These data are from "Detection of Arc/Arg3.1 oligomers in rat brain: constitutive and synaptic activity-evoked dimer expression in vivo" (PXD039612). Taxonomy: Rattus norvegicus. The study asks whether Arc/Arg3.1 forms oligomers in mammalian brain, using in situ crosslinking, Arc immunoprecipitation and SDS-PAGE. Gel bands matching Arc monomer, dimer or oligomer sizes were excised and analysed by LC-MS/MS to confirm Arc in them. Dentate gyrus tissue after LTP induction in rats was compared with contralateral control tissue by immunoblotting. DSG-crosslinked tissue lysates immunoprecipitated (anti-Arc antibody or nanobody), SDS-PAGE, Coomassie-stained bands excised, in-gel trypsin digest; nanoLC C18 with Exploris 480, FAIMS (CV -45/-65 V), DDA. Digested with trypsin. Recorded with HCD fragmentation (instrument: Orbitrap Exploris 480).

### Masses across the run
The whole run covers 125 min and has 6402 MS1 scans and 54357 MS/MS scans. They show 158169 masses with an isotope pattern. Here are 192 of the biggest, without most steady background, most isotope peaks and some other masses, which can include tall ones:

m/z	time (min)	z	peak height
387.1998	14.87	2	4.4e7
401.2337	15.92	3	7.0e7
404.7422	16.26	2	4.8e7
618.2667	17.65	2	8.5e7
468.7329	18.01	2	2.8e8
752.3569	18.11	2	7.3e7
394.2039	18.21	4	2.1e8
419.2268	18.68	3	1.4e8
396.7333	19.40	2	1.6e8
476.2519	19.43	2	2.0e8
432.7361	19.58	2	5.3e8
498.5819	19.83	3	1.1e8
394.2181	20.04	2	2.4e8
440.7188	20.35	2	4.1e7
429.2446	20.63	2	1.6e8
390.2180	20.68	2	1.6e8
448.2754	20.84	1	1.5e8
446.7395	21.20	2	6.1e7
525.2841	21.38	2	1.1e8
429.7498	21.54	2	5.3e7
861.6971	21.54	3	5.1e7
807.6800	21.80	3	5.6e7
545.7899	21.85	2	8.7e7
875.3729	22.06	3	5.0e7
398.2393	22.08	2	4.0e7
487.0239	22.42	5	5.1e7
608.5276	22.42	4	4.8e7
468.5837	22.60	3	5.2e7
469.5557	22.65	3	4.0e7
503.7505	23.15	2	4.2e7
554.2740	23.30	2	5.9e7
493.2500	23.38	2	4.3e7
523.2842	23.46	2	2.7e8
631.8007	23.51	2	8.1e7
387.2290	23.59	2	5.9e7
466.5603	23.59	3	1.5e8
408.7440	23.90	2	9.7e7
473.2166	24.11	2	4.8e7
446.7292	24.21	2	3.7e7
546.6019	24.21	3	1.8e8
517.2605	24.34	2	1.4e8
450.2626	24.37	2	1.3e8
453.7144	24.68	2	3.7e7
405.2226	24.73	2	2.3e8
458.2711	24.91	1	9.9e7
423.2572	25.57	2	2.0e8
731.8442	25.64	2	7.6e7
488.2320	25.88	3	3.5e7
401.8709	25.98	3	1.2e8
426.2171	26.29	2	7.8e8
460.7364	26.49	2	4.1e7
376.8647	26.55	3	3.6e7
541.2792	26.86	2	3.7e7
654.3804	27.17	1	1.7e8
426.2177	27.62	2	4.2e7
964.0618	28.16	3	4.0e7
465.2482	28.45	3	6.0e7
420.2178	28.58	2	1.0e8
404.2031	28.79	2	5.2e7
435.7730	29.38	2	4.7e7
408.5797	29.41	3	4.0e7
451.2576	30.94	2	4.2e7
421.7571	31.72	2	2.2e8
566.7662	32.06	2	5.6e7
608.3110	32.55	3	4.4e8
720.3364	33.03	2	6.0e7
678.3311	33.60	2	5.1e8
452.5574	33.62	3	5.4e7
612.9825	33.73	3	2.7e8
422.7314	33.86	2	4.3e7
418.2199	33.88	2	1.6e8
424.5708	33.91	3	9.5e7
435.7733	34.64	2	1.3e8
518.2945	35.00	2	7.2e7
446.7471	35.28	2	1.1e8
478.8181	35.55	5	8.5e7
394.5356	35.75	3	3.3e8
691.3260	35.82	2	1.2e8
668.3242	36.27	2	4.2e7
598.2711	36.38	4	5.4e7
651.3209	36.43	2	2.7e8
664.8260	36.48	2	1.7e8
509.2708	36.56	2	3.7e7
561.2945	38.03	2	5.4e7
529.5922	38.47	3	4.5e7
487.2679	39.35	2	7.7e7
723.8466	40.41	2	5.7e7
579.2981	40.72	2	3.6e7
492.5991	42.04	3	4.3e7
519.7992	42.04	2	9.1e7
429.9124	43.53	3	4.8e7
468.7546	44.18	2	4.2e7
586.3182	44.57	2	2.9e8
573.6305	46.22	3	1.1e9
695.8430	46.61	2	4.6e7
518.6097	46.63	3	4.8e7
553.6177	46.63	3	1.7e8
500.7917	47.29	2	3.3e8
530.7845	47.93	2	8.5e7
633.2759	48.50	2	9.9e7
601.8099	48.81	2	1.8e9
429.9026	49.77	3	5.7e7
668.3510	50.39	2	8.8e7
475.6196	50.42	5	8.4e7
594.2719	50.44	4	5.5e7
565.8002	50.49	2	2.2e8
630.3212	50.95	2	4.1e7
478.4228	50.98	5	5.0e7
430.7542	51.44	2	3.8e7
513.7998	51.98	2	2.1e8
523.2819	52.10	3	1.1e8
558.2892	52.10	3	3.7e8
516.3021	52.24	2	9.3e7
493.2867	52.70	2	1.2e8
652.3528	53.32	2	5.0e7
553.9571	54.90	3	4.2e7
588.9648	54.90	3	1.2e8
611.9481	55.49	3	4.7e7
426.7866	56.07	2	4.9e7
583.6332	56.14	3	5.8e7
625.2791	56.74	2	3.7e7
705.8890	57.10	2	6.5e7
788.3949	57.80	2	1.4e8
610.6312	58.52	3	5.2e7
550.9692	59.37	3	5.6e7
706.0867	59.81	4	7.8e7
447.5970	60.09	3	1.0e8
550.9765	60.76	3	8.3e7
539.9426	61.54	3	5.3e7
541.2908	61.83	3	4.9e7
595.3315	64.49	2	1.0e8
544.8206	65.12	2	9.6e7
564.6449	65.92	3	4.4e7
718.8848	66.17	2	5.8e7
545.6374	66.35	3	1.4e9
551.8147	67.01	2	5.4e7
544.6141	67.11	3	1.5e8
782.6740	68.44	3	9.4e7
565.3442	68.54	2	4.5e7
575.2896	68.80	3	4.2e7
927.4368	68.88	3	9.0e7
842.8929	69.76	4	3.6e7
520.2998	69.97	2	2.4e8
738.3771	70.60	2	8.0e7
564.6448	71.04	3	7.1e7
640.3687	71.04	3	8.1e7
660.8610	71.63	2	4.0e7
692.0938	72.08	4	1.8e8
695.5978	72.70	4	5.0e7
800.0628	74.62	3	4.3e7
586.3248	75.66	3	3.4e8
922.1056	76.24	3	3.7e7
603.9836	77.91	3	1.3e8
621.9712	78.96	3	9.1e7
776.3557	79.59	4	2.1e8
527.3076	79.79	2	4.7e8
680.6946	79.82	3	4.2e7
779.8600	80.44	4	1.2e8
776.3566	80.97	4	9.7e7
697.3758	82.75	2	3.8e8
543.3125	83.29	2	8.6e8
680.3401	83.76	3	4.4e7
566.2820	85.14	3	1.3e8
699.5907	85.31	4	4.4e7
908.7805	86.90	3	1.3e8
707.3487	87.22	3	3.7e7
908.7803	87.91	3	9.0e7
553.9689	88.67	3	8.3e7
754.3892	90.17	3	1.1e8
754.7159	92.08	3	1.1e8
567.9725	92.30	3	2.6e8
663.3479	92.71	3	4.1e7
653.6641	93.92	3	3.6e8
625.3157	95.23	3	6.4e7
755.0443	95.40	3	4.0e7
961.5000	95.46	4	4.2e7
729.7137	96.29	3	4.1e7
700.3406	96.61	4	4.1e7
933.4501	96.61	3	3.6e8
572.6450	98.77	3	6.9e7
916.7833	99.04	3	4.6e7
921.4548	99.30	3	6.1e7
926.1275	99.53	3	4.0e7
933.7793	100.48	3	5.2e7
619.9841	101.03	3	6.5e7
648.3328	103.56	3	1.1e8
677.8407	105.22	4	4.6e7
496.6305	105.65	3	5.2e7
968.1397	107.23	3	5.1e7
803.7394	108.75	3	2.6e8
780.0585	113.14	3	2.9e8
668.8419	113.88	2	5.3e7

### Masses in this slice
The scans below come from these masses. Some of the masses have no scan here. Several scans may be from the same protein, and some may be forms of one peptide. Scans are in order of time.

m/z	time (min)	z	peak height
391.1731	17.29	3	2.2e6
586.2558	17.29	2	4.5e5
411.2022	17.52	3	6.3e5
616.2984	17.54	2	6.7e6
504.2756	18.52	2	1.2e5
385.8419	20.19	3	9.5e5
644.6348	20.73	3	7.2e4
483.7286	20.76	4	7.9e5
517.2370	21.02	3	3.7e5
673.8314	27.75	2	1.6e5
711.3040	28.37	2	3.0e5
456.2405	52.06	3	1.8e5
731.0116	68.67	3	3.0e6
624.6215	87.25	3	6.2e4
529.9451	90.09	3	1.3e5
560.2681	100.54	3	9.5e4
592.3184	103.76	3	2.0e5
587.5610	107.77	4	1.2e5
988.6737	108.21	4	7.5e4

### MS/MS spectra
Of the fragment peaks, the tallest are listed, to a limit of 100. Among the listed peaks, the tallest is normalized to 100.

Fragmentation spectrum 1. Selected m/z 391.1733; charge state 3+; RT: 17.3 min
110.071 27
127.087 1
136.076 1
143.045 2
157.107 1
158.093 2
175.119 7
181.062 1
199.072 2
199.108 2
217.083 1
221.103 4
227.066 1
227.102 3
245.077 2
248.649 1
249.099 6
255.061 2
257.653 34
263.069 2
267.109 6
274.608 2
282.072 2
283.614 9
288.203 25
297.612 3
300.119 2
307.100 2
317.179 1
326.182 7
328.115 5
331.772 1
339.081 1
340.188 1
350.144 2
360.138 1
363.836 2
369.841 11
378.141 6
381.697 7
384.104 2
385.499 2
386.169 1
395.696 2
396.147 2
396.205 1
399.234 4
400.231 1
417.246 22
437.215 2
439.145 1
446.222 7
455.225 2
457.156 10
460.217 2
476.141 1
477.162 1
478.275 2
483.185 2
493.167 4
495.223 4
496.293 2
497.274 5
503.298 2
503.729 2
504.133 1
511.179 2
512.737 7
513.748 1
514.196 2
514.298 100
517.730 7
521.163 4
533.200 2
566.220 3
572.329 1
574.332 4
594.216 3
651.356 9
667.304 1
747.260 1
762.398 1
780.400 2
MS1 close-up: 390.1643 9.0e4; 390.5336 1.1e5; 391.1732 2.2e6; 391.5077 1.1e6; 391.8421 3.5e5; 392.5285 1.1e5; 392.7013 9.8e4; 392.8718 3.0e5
Call: M[+15.9949]DEEHPELR - secure
Labelled peaks:
514.298	y4
257.653	y4^2+
110.071	immonium H
288.203	y2
417.246	y3
369.841	precursor-CH4SO^3+
457.156	b4-CH4SO
651.356	y5
326.182	y5^2+
512.737	y8^2+
175.119	y1
446.222	y7-H2O^2+
381.697	y6-H2O^2+
249.099	internal EH-H2O
378.141	b6^2+
267.109	internal EH
497.274	y4-NH3
328.115	b3-CH4SO
399.234	y3-H2O
594.216	b5-CH4SO
227.102	internal PE
199.108	internal PE-CO
780.400	y6
263.069	b2
245.077	internal DE
496.293	y4-H2O
158.093	y1-NH3
511.179	internal DEEH
385.499	precursor-NH3^3+
199.072	b2-CH4SO
503.729	y8-H2O^2+
455.225	y7^2+
248.649	y4-H2O^2+
227.066	internal DE-H2O
157.107	y1-H2O
217.083	internal DE-CO
317.179	y5-H2O^2+
340.188	internal PEL

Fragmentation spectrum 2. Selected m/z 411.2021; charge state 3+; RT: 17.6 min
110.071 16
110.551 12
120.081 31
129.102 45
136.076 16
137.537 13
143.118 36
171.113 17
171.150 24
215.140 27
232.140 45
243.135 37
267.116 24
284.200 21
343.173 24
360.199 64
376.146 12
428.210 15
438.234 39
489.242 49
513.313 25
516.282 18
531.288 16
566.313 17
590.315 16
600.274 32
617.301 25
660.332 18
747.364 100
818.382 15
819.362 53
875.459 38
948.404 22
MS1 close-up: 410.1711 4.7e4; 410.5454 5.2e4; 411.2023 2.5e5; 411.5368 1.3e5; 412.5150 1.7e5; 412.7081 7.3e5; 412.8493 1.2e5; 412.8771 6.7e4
Call: AVIESDQEQGR - secure
Labelled peaks:
360.199	y3
819.362	y7
489.242	y4
232.140	y2
243.135	internal IE
143.118	a2
600.274	y5-NH3
215.140	internal IE-CO
617.301	y5
343.173	y3-NH3
948.404	y8
284.200	b3
171.113	b2

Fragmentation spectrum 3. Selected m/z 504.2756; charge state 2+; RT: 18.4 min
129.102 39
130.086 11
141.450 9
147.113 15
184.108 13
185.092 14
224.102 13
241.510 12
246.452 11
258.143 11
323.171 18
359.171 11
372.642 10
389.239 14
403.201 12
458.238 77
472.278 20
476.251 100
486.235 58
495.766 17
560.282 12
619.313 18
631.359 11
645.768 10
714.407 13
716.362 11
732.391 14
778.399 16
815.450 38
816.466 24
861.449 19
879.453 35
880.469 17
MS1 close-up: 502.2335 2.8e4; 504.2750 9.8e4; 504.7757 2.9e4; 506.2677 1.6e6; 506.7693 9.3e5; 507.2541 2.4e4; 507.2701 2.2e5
Call: KTM[+15.9949]LELEK - secure
Labelled peaks:
129.102	y1-H2O
815.450	y7-CH4SO
879.453	y7
472.278	precursor-CH4SO^2+
861.449	b7
619.313	b5
495.766	precursor-NH3^2+
778.399	y6
147.113	y1
732.391	b6
389.239	y3
714.407	y6-CH4SO
130.086	y1-NH3
359.171	b3-H2O
258.143	y2-H2O
631.359	y5

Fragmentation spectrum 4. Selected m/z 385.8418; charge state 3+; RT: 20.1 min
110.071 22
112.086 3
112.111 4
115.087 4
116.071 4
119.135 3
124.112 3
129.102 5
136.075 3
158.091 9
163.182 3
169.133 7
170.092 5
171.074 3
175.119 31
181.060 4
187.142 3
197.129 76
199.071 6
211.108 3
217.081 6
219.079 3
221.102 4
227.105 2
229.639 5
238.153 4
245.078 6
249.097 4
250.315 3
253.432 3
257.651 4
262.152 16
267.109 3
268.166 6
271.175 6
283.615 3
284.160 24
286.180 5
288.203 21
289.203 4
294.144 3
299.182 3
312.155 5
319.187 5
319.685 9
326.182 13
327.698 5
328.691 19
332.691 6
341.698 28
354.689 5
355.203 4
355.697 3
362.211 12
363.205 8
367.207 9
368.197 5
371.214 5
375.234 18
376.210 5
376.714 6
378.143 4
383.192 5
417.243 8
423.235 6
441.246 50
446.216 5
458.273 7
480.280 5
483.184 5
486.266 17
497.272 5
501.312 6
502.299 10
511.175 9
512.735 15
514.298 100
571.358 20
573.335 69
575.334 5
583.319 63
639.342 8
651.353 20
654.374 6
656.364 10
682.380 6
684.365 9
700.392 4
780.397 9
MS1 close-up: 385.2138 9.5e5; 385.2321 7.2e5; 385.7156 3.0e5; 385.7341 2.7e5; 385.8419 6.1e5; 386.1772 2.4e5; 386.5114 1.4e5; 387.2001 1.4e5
Against scan 1, this peptide measures about 15.99 Da lighter. The peaks in common include that scan's y2, y3, y4, y4^2+, y5, y5^2+, y6 and y8^2+.
Call: MDEEHPELR - secure
Labelled peaks:
514.298	y4
175.119	y1
110.071	immonium H
288.203	y2
651.353	y5
512.735	y8^2+
326.182	y5^2+
780.397	y6
158.091	y1-NH3
511.175	internal DEEH
417.243	y3
271.175	y2-NH3
497.272	y4-NH3
446.216	y7-H2O^2+
257.651	y4^2+
219.079	a2
112.086	immonium R-NH3

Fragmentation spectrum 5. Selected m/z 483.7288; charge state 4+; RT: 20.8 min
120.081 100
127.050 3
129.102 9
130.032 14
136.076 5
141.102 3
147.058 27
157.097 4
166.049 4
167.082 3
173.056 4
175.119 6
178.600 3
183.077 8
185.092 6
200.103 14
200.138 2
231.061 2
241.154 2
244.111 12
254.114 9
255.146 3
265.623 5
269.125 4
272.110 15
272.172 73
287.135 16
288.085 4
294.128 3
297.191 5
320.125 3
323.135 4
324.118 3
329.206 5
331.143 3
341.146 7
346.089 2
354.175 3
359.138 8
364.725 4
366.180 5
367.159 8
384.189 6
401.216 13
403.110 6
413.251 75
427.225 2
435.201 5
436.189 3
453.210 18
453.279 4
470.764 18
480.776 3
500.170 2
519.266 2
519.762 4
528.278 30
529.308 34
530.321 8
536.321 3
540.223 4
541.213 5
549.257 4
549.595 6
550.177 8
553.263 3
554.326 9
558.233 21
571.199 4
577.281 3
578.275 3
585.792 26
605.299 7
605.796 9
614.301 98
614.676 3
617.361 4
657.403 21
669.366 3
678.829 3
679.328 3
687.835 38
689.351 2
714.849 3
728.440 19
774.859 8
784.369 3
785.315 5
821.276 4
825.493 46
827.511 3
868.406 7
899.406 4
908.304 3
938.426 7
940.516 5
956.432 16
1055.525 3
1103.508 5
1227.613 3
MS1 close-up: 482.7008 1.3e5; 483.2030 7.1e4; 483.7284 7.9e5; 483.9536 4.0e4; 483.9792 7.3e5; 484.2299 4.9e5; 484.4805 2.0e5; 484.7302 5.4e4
Call: AQSPC[+71.0371]FGDDDPAKKEPR - probable
Labelled peaks:
120.081	immonium F
614.301	y11^2+
413.251	y7^2+
272.172	y2
825.493	y7
687.835	y12^2+
529.308	y4
528.278	y9^2+
585.792	y10^2+
657.403	y5
558.233	b5
728.440	y6
470.764	y8^2+
287.135	b3
200.103	b2
401.216	y3
554.326	internal PAKKE
605.796	y11-H2O^2+ iso1
183.077	b2-NH3
359.138	internal SPC[+71.0371]
774.859	y13^2+
367.159	b4-NH3
605.299	y11-H2O^2+
403.110	internal GDDD
549.595	y14^3+ iso1
384.189	b4
175.119	y1
185.092	internal SP
940.516	y8
366.180	b4-H2O
329.206	y5^2+
297.191	internal PAK
157.097	internal SP-CO
288.085	internal GDD
549.257	y14^3+
269.125	b3-H2O
540.223	b5-H2O
364.725	y6^2+
173.056	internal GD
519.762	y9-NH3^2+
679.328	y12-NH3^2+
577.281	y10-NH3^2+
255.146	y2-NH3
578.275	y15^3+
320.125	internal FGD
678.829	y12-H2O^2+
167.082	internal SP-H2O
346.089	internal DDD
231.061	internal DD
200.138	internal AK

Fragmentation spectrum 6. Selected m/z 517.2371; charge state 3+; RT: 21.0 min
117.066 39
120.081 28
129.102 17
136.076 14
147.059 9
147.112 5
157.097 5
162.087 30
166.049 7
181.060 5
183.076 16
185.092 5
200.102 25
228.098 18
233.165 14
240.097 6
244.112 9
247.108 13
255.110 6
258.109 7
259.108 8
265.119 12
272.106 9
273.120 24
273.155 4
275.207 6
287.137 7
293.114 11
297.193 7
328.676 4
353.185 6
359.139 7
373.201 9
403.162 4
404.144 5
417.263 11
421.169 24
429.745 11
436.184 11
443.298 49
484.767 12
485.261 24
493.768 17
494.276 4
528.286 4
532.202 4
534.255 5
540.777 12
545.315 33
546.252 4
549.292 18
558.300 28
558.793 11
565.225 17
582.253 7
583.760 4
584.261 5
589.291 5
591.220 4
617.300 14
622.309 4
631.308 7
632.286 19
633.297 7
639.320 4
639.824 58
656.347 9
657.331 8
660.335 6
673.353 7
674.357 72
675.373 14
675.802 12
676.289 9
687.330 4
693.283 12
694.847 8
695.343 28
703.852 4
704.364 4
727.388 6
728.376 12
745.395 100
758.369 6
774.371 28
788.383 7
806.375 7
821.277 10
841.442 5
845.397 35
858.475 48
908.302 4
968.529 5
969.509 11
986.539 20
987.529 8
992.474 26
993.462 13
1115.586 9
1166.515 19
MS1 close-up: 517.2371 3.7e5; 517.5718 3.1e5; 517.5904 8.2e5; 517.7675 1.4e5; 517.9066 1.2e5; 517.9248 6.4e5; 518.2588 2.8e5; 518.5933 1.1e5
Compared with scan 5, the neutral mass is about 382.20 Da lighter. Recurring here: scan 5's b2 and b3. Shifted by that mass, divided by the ion's charge: that scan's y4 to 147.112 (y1 here), y5 to 275.207 (y2 here), y7 to 443.298 (y4 here), y13^2+ to 583.760 (y10^2+ here).
Call: AQSPC[+71.0371]FGDDDPAKK - probable
Labelled peaks:
443.298	y4
845.397	y8
120.081	immonium F
992.474	y9
200.102	b2
1166.515	y10
632.286	y11^2+
129.102	y1-H2O
183.076	b2-NH3
675.802	y12^2+
788.383	y7
673.353	y6
287.137	b3
275.207	y2
584.261	y10^2+ iso1
147.112	y1
583.760	y10^2+

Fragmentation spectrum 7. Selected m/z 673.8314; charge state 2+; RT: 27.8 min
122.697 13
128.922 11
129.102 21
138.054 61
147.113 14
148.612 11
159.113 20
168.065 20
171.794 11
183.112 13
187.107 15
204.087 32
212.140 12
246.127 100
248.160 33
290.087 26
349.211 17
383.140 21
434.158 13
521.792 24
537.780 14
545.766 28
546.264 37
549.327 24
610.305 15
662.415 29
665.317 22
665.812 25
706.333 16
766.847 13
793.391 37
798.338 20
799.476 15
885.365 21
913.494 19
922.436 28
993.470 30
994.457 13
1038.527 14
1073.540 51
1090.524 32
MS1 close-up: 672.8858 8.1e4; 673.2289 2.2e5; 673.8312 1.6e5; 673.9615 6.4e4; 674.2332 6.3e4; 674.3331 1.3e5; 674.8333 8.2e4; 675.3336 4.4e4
Call: C[+57.0215]IC[+57.0215]NHLSLTTK - secure
Labelled peaks:
246.127	a2
1073.540	y9
248.160	y2
662.415	y6
665.812	precursor-NH3^2+ iso1
549.327	y5
665.317	precursor-NH3^2+
885.365	b7
129.102	y1-H2O
798.338	b6
913.494	y8
349.211	y3
799.476	y7
147.113	y1
434.158	b3

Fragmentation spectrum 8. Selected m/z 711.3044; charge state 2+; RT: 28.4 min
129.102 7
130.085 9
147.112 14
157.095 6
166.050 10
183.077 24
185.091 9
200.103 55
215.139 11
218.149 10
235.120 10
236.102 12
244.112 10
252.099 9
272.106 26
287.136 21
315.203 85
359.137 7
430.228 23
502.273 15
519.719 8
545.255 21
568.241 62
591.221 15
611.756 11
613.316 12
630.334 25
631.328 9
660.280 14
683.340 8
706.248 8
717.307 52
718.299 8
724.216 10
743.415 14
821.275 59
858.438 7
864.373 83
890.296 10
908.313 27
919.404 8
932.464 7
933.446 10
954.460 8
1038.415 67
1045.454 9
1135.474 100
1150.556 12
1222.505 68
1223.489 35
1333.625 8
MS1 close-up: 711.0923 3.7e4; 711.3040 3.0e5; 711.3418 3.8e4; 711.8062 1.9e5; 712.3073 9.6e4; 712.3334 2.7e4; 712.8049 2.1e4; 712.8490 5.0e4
Against scan 6, the neutral mass is about 128.10 Da lighter. The peaks in common include that scan's b2, b3 and y1. Shifted by that mass: scan 6's y4 to 315.203 (y3 here), y6 to 545.255 (y5 here), y7 to 660.280 (y6 here), y8 to 717.307 (y7 here), y9 to 864.373 (y8 here).
Call: AQSPC[+71.0371]FGDDDPAK - probable
Labelled peaks:
1135.474	y10
315.203	y3
864.373	y8
1222.505	y11
1038.415	y9
568.241	y10^2+
200.103	b2
717.307	y7
272.106	internal PC[+71.0371]
183.077	b2-NH3
430.228	y4
287.136	b3
545.255	y5
591.221	internal PC[+71.0371]FGD
660.280	y6
147.112	y1
611.756	y11^2+
218.149	y2
244.112	internal PC[+71.0371]-CO
185.091	internal SP
130.085	y1-NH3
706.248	internal PC[+71.0371]FGDD
519.719	y9^2+
359.137	internal SPC[+71.0371]
129.102	y1-H2O

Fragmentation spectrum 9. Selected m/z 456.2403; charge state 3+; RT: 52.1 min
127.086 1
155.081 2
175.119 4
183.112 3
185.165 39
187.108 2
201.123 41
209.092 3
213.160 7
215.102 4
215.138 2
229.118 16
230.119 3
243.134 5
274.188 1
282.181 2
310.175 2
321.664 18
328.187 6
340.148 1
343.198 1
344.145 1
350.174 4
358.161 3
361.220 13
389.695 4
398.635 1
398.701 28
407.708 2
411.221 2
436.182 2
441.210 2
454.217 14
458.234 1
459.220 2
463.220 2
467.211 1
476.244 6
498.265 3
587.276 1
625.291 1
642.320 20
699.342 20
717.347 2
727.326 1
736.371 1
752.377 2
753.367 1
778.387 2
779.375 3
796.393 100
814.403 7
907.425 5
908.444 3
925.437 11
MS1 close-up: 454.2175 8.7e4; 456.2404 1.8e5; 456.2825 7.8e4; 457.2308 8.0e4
Call: no reliable match

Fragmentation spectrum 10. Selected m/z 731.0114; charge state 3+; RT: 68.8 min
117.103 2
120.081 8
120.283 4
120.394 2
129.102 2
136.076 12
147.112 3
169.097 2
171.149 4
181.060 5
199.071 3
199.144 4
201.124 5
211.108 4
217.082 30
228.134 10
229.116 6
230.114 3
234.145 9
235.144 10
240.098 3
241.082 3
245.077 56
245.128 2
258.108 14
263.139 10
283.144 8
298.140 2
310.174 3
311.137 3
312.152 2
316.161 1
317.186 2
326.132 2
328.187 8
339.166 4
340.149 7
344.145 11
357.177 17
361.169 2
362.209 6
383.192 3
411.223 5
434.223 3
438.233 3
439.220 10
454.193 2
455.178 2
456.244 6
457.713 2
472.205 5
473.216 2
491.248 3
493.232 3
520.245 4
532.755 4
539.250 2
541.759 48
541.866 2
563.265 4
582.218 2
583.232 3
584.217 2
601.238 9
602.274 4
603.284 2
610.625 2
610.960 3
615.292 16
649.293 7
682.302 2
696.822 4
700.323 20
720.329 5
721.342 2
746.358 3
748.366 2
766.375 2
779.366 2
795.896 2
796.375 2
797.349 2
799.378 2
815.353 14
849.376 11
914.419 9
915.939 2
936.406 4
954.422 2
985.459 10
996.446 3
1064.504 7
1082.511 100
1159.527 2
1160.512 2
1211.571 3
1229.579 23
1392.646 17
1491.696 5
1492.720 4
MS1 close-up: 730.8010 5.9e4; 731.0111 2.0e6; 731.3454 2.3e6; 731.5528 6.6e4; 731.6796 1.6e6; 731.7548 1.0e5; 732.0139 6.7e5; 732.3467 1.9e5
Call: DEVQEVVYFPAVDHEAESK - secure
Labelled peaks:
1082.511	y10
245.077	b2
541.759	y10^2+
217.082	a2
1229.579	y11
700.323	b6
357.177	internal EVQ
1392.646	y12
615.292	y11^2+
815.353	y7
258.108	internal QE
136.076	immonium Y
344.145	b3
985.459	y9
228.134	internal VQ
263.139	internal VY
235.144	internal VY-CO
601.238	b5
234.145	y2
914.419	y8
120.081	immonium F
283.144	internal YF-CO
328.187	internal EVV
1064.504	y10-H2O
649.293	internal PAVDHE
229.116	internal EV
456.244	internal VQEV
362.209	internal VVY
1491.696	b13
201.124	internal EV-CO
472.205	b4
339.166	internal EVQ-H2O
199.144	internal VV
171.149	internal VV-CO
563.265	y5
696.822	y12^2+
211.108	internal EV-H2O
532.755	y10-H2O^2+
491.248	internal EVVY
1211.571	y11-H2O
230.114	internal QE-CO
240.098	internal QE-H2O
310.174	internal EVV-H2O
147.112	y1
746.358	y13^2+
583.232	b5-H2O
493.232	y9^2+
311.137	internal YF
383.192	internal PAVD
434.223	y4
169.097	internal PA
795.896	y14^2+
799.378	b7
455.178	b4-NH3
457.713	y8^2+
797.349	y7-H2O
129.102	y1-H2O
454.193	b4-H2O
245.128	internal FP
915.939	y16-NH3^2+
326.132	b3-H2O
682.302	b6-H2O
584.217	b5-NH3

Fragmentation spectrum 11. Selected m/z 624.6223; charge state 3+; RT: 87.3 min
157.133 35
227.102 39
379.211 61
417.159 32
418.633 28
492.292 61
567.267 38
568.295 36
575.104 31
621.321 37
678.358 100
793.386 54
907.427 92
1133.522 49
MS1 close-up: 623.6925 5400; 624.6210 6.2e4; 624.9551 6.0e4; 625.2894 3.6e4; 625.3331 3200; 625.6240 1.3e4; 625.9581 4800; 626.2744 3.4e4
Call: ALYDFEPENDGELGFR - probable
Labelled peaks:
678.358	y6
907.427	y8
492.292	y4
379.211	y3
793.386	y7
1133.522	y10
227.102	internal EP
567.267	y10^2+
157.133	a2

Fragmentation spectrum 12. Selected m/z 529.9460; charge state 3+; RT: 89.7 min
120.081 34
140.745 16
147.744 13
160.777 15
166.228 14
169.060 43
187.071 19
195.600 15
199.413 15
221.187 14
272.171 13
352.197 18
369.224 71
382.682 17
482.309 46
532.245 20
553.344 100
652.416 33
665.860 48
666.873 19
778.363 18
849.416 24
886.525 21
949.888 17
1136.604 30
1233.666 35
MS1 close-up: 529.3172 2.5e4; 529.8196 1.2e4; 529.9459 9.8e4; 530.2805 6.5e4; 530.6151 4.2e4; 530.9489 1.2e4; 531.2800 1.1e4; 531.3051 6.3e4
Call: [+42.0106]-SGAPPSYSFVALPPR - secure
Labelled peaks:
553.344	y5
369.224	y3
665.860	y12^2+
482.309	y4
169.060	b2-H2O
1233.666	y11
120.081	immonium F
652.416	y6
1136.604	y10
886.525	y8
187.071	b2
352.197	y3-NH3
272.171	y2

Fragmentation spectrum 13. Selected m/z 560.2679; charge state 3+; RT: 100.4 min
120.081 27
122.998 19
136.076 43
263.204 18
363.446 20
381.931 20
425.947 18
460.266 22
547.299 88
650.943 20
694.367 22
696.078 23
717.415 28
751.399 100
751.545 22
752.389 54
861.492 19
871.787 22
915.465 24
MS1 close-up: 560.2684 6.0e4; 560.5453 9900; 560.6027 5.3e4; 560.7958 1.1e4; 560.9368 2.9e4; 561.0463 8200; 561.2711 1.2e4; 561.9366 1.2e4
Call: none found

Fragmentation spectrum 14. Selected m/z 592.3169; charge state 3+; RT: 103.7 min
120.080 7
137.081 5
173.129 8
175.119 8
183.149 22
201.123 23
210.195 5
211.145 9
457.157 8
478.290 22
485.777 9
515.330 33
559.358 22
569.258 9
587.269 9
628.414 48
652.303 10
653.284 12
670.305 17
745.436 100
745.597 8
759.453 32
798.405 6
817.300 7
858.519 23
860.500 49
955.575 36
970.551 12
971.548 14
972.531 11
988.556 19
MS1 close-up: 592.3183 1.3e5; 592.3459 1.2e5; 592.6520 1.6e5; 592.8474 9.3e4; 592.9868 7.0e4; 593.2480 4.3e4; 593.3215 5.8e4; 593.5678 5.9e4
Call: QEESITVQTMINILR - secure
Labelled peaks:
860.500	y7
628.414	y5
515.330	y4
759.453	y6
201.123	internal SI
988.556	y8
670.305	b6-H2O
971.548	y8-H2O iso1
970.551	y8-H2O
587.269	b5
485.777	y8-H2O^2+
569.258	b5-H2O
173.129	internal SI-CO
175.119	y1
457.157	b4-NH3
Another precursor seems to contribute: DIPIWGTLIR, 2+, precursor 592.35. Ions: y5 559.358, y6 745.436, y7 858.519, y8 955.575

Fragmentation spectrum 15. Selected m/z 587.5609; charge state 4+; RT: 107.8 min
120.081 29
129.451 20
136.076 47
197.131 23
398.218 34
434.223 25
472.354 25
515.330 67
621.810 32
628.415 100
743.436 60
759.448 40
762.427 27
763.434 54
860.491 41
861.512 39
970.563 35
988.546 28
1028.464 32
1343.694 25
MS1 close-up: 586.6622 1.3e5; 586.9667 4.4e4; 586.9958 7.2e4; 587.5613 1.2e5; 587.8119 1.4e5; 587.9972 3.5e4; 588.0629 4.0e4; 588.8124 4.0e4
Compared with scan 14, this peptide measures about 572.29 Da heavier. Shared peaks include scan 14's y4, y5, y6, y7 and y8.
Call: DSLEKQEESITVQTMINILR - probable
Labelled peaks:
628.415	y5
515.330	y4
860.491	y7
759.448	y6
970.563	y8-H2O
1028.464	b9-H2O
988.546	y8

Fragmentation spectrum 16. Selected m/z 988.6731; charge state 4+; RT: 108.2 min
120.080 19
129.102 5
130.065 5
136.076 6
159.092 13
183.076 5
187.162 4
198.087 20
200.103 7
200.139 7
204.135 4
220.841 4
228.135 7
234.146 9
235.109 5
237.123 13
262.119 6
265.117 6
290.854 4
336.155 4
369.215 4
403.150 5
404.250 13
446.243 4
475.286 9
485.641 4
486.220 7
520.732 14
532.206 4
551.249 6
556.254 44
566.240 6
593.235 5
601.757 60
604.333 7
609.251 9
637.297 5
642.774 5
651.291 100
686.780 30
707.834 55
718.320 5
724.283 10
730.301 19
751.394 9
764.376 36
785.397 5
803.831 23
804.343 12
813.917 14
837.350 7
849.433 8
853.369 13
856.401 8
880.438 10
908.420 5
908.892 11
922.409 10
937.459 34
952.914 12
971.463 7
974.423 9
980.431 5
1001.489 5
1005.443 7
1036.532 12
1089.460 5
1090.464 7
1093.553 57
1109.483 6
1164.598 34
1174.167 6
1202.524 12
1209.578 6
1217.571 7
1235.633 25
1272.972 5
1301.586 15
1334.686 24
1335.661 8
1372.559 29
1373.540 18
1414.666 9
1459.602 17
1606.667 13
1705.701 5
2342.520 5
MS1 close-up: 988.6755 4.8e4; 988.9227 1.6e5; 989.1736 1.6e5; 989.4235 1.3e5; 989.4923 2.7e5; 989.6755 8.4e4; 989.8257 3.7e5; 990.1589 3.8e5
Call: TYAQSQGWWTGEDEFNFAQVFSPADDHLDC[+71.0371]C[+57.0215]AGK - uncertain
Labelled peaks:
686.780	y12^2+
1372.559	y12
803.831	y14^2+
730.301	y13^2+
120.080	immonium F
1459.602	y13
1606.667	y14
237.123	a2
159.092	immonium W
853.369	y15^2+
952.914	y17^2+
908.892	y16-NH3^2+
724.283	y6
922.409	b8
974.423	y8
609.251	y5
1090.464	b9-H2O
837.350	y7
136.076	immonium Y
551.249	b5
265.117	b2
1705.701	y15
129.102	y1-H2O
718.320	b7-H2O
1089.460	y9
204.135	y2
446.243	internal FAQV
336.155	b3

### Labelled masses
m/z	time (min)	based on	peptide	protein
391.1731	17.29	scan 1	M[+15.9949]DEEHPELR	Scrn1
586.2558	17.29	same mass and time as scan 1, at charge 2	M[+15.9949]DEEHPELR	Scrn1
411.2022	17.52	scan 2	AVIESDQEQGR	Scrn1
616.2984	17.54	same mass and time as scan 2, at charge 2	AVIESDQEQGR	Scrn1
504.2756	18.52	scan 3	KTM[+15.9949]LELEK	Scrn1
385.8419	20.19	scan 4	MDEEHPELR	Scrn1
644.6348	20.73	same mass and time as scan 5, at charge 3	AQSPC[+71.0371]FGDDDPAKKEPR	Scrn1
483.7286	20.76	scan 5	AQSPC[+71.0371]FGDDDPAKKEPR	Scrn1
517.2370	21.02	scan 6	AQSPC[+71.0371]FGDDDPAKK	Scrn1
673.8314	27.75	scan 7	C[+57.0215]IC[+57.0215]NHLSLTTK	Scrn1
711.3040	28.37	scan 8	AQSPC[+71.0371]FGDDDPAK	Scrn1
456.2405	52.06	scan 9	unlabelled	-
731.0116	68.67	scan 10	DEVQEVVYFPAVDHEAESK	Scrn1
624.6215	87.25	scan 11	ALYDFEPENDGELGFR	Sh3gl1
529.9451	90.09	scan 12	[+42.0106]-SGAPPSYSFVALPPR	Scrn1
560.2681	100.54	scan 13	unlabelled	-
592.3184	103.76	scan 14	QEESITVQTMINILR	Scrn1
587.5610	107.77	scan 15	DSLEKQEESITVQTMINILR	Scrn1
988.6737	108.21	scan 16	TYAQSQGWWTGEDEFNFAQVFSPADDHLDC[+71.0371]C[+57.0215]AGK (only a guess)	Scrn1, if the peptide is right

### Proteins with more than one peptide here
- Scans 1, 2, 3, 4, 5, 6, 7, 8, 10, 12, 14 and 15: 11 peptides of Secernin-1 (Scrn1, Q6AY84). These scans cover residues 2-16, 33-51, 186-205, 240-259, 320-336, 356-366 and 370-377 of its 414 residues. Scan 16 may belong here too.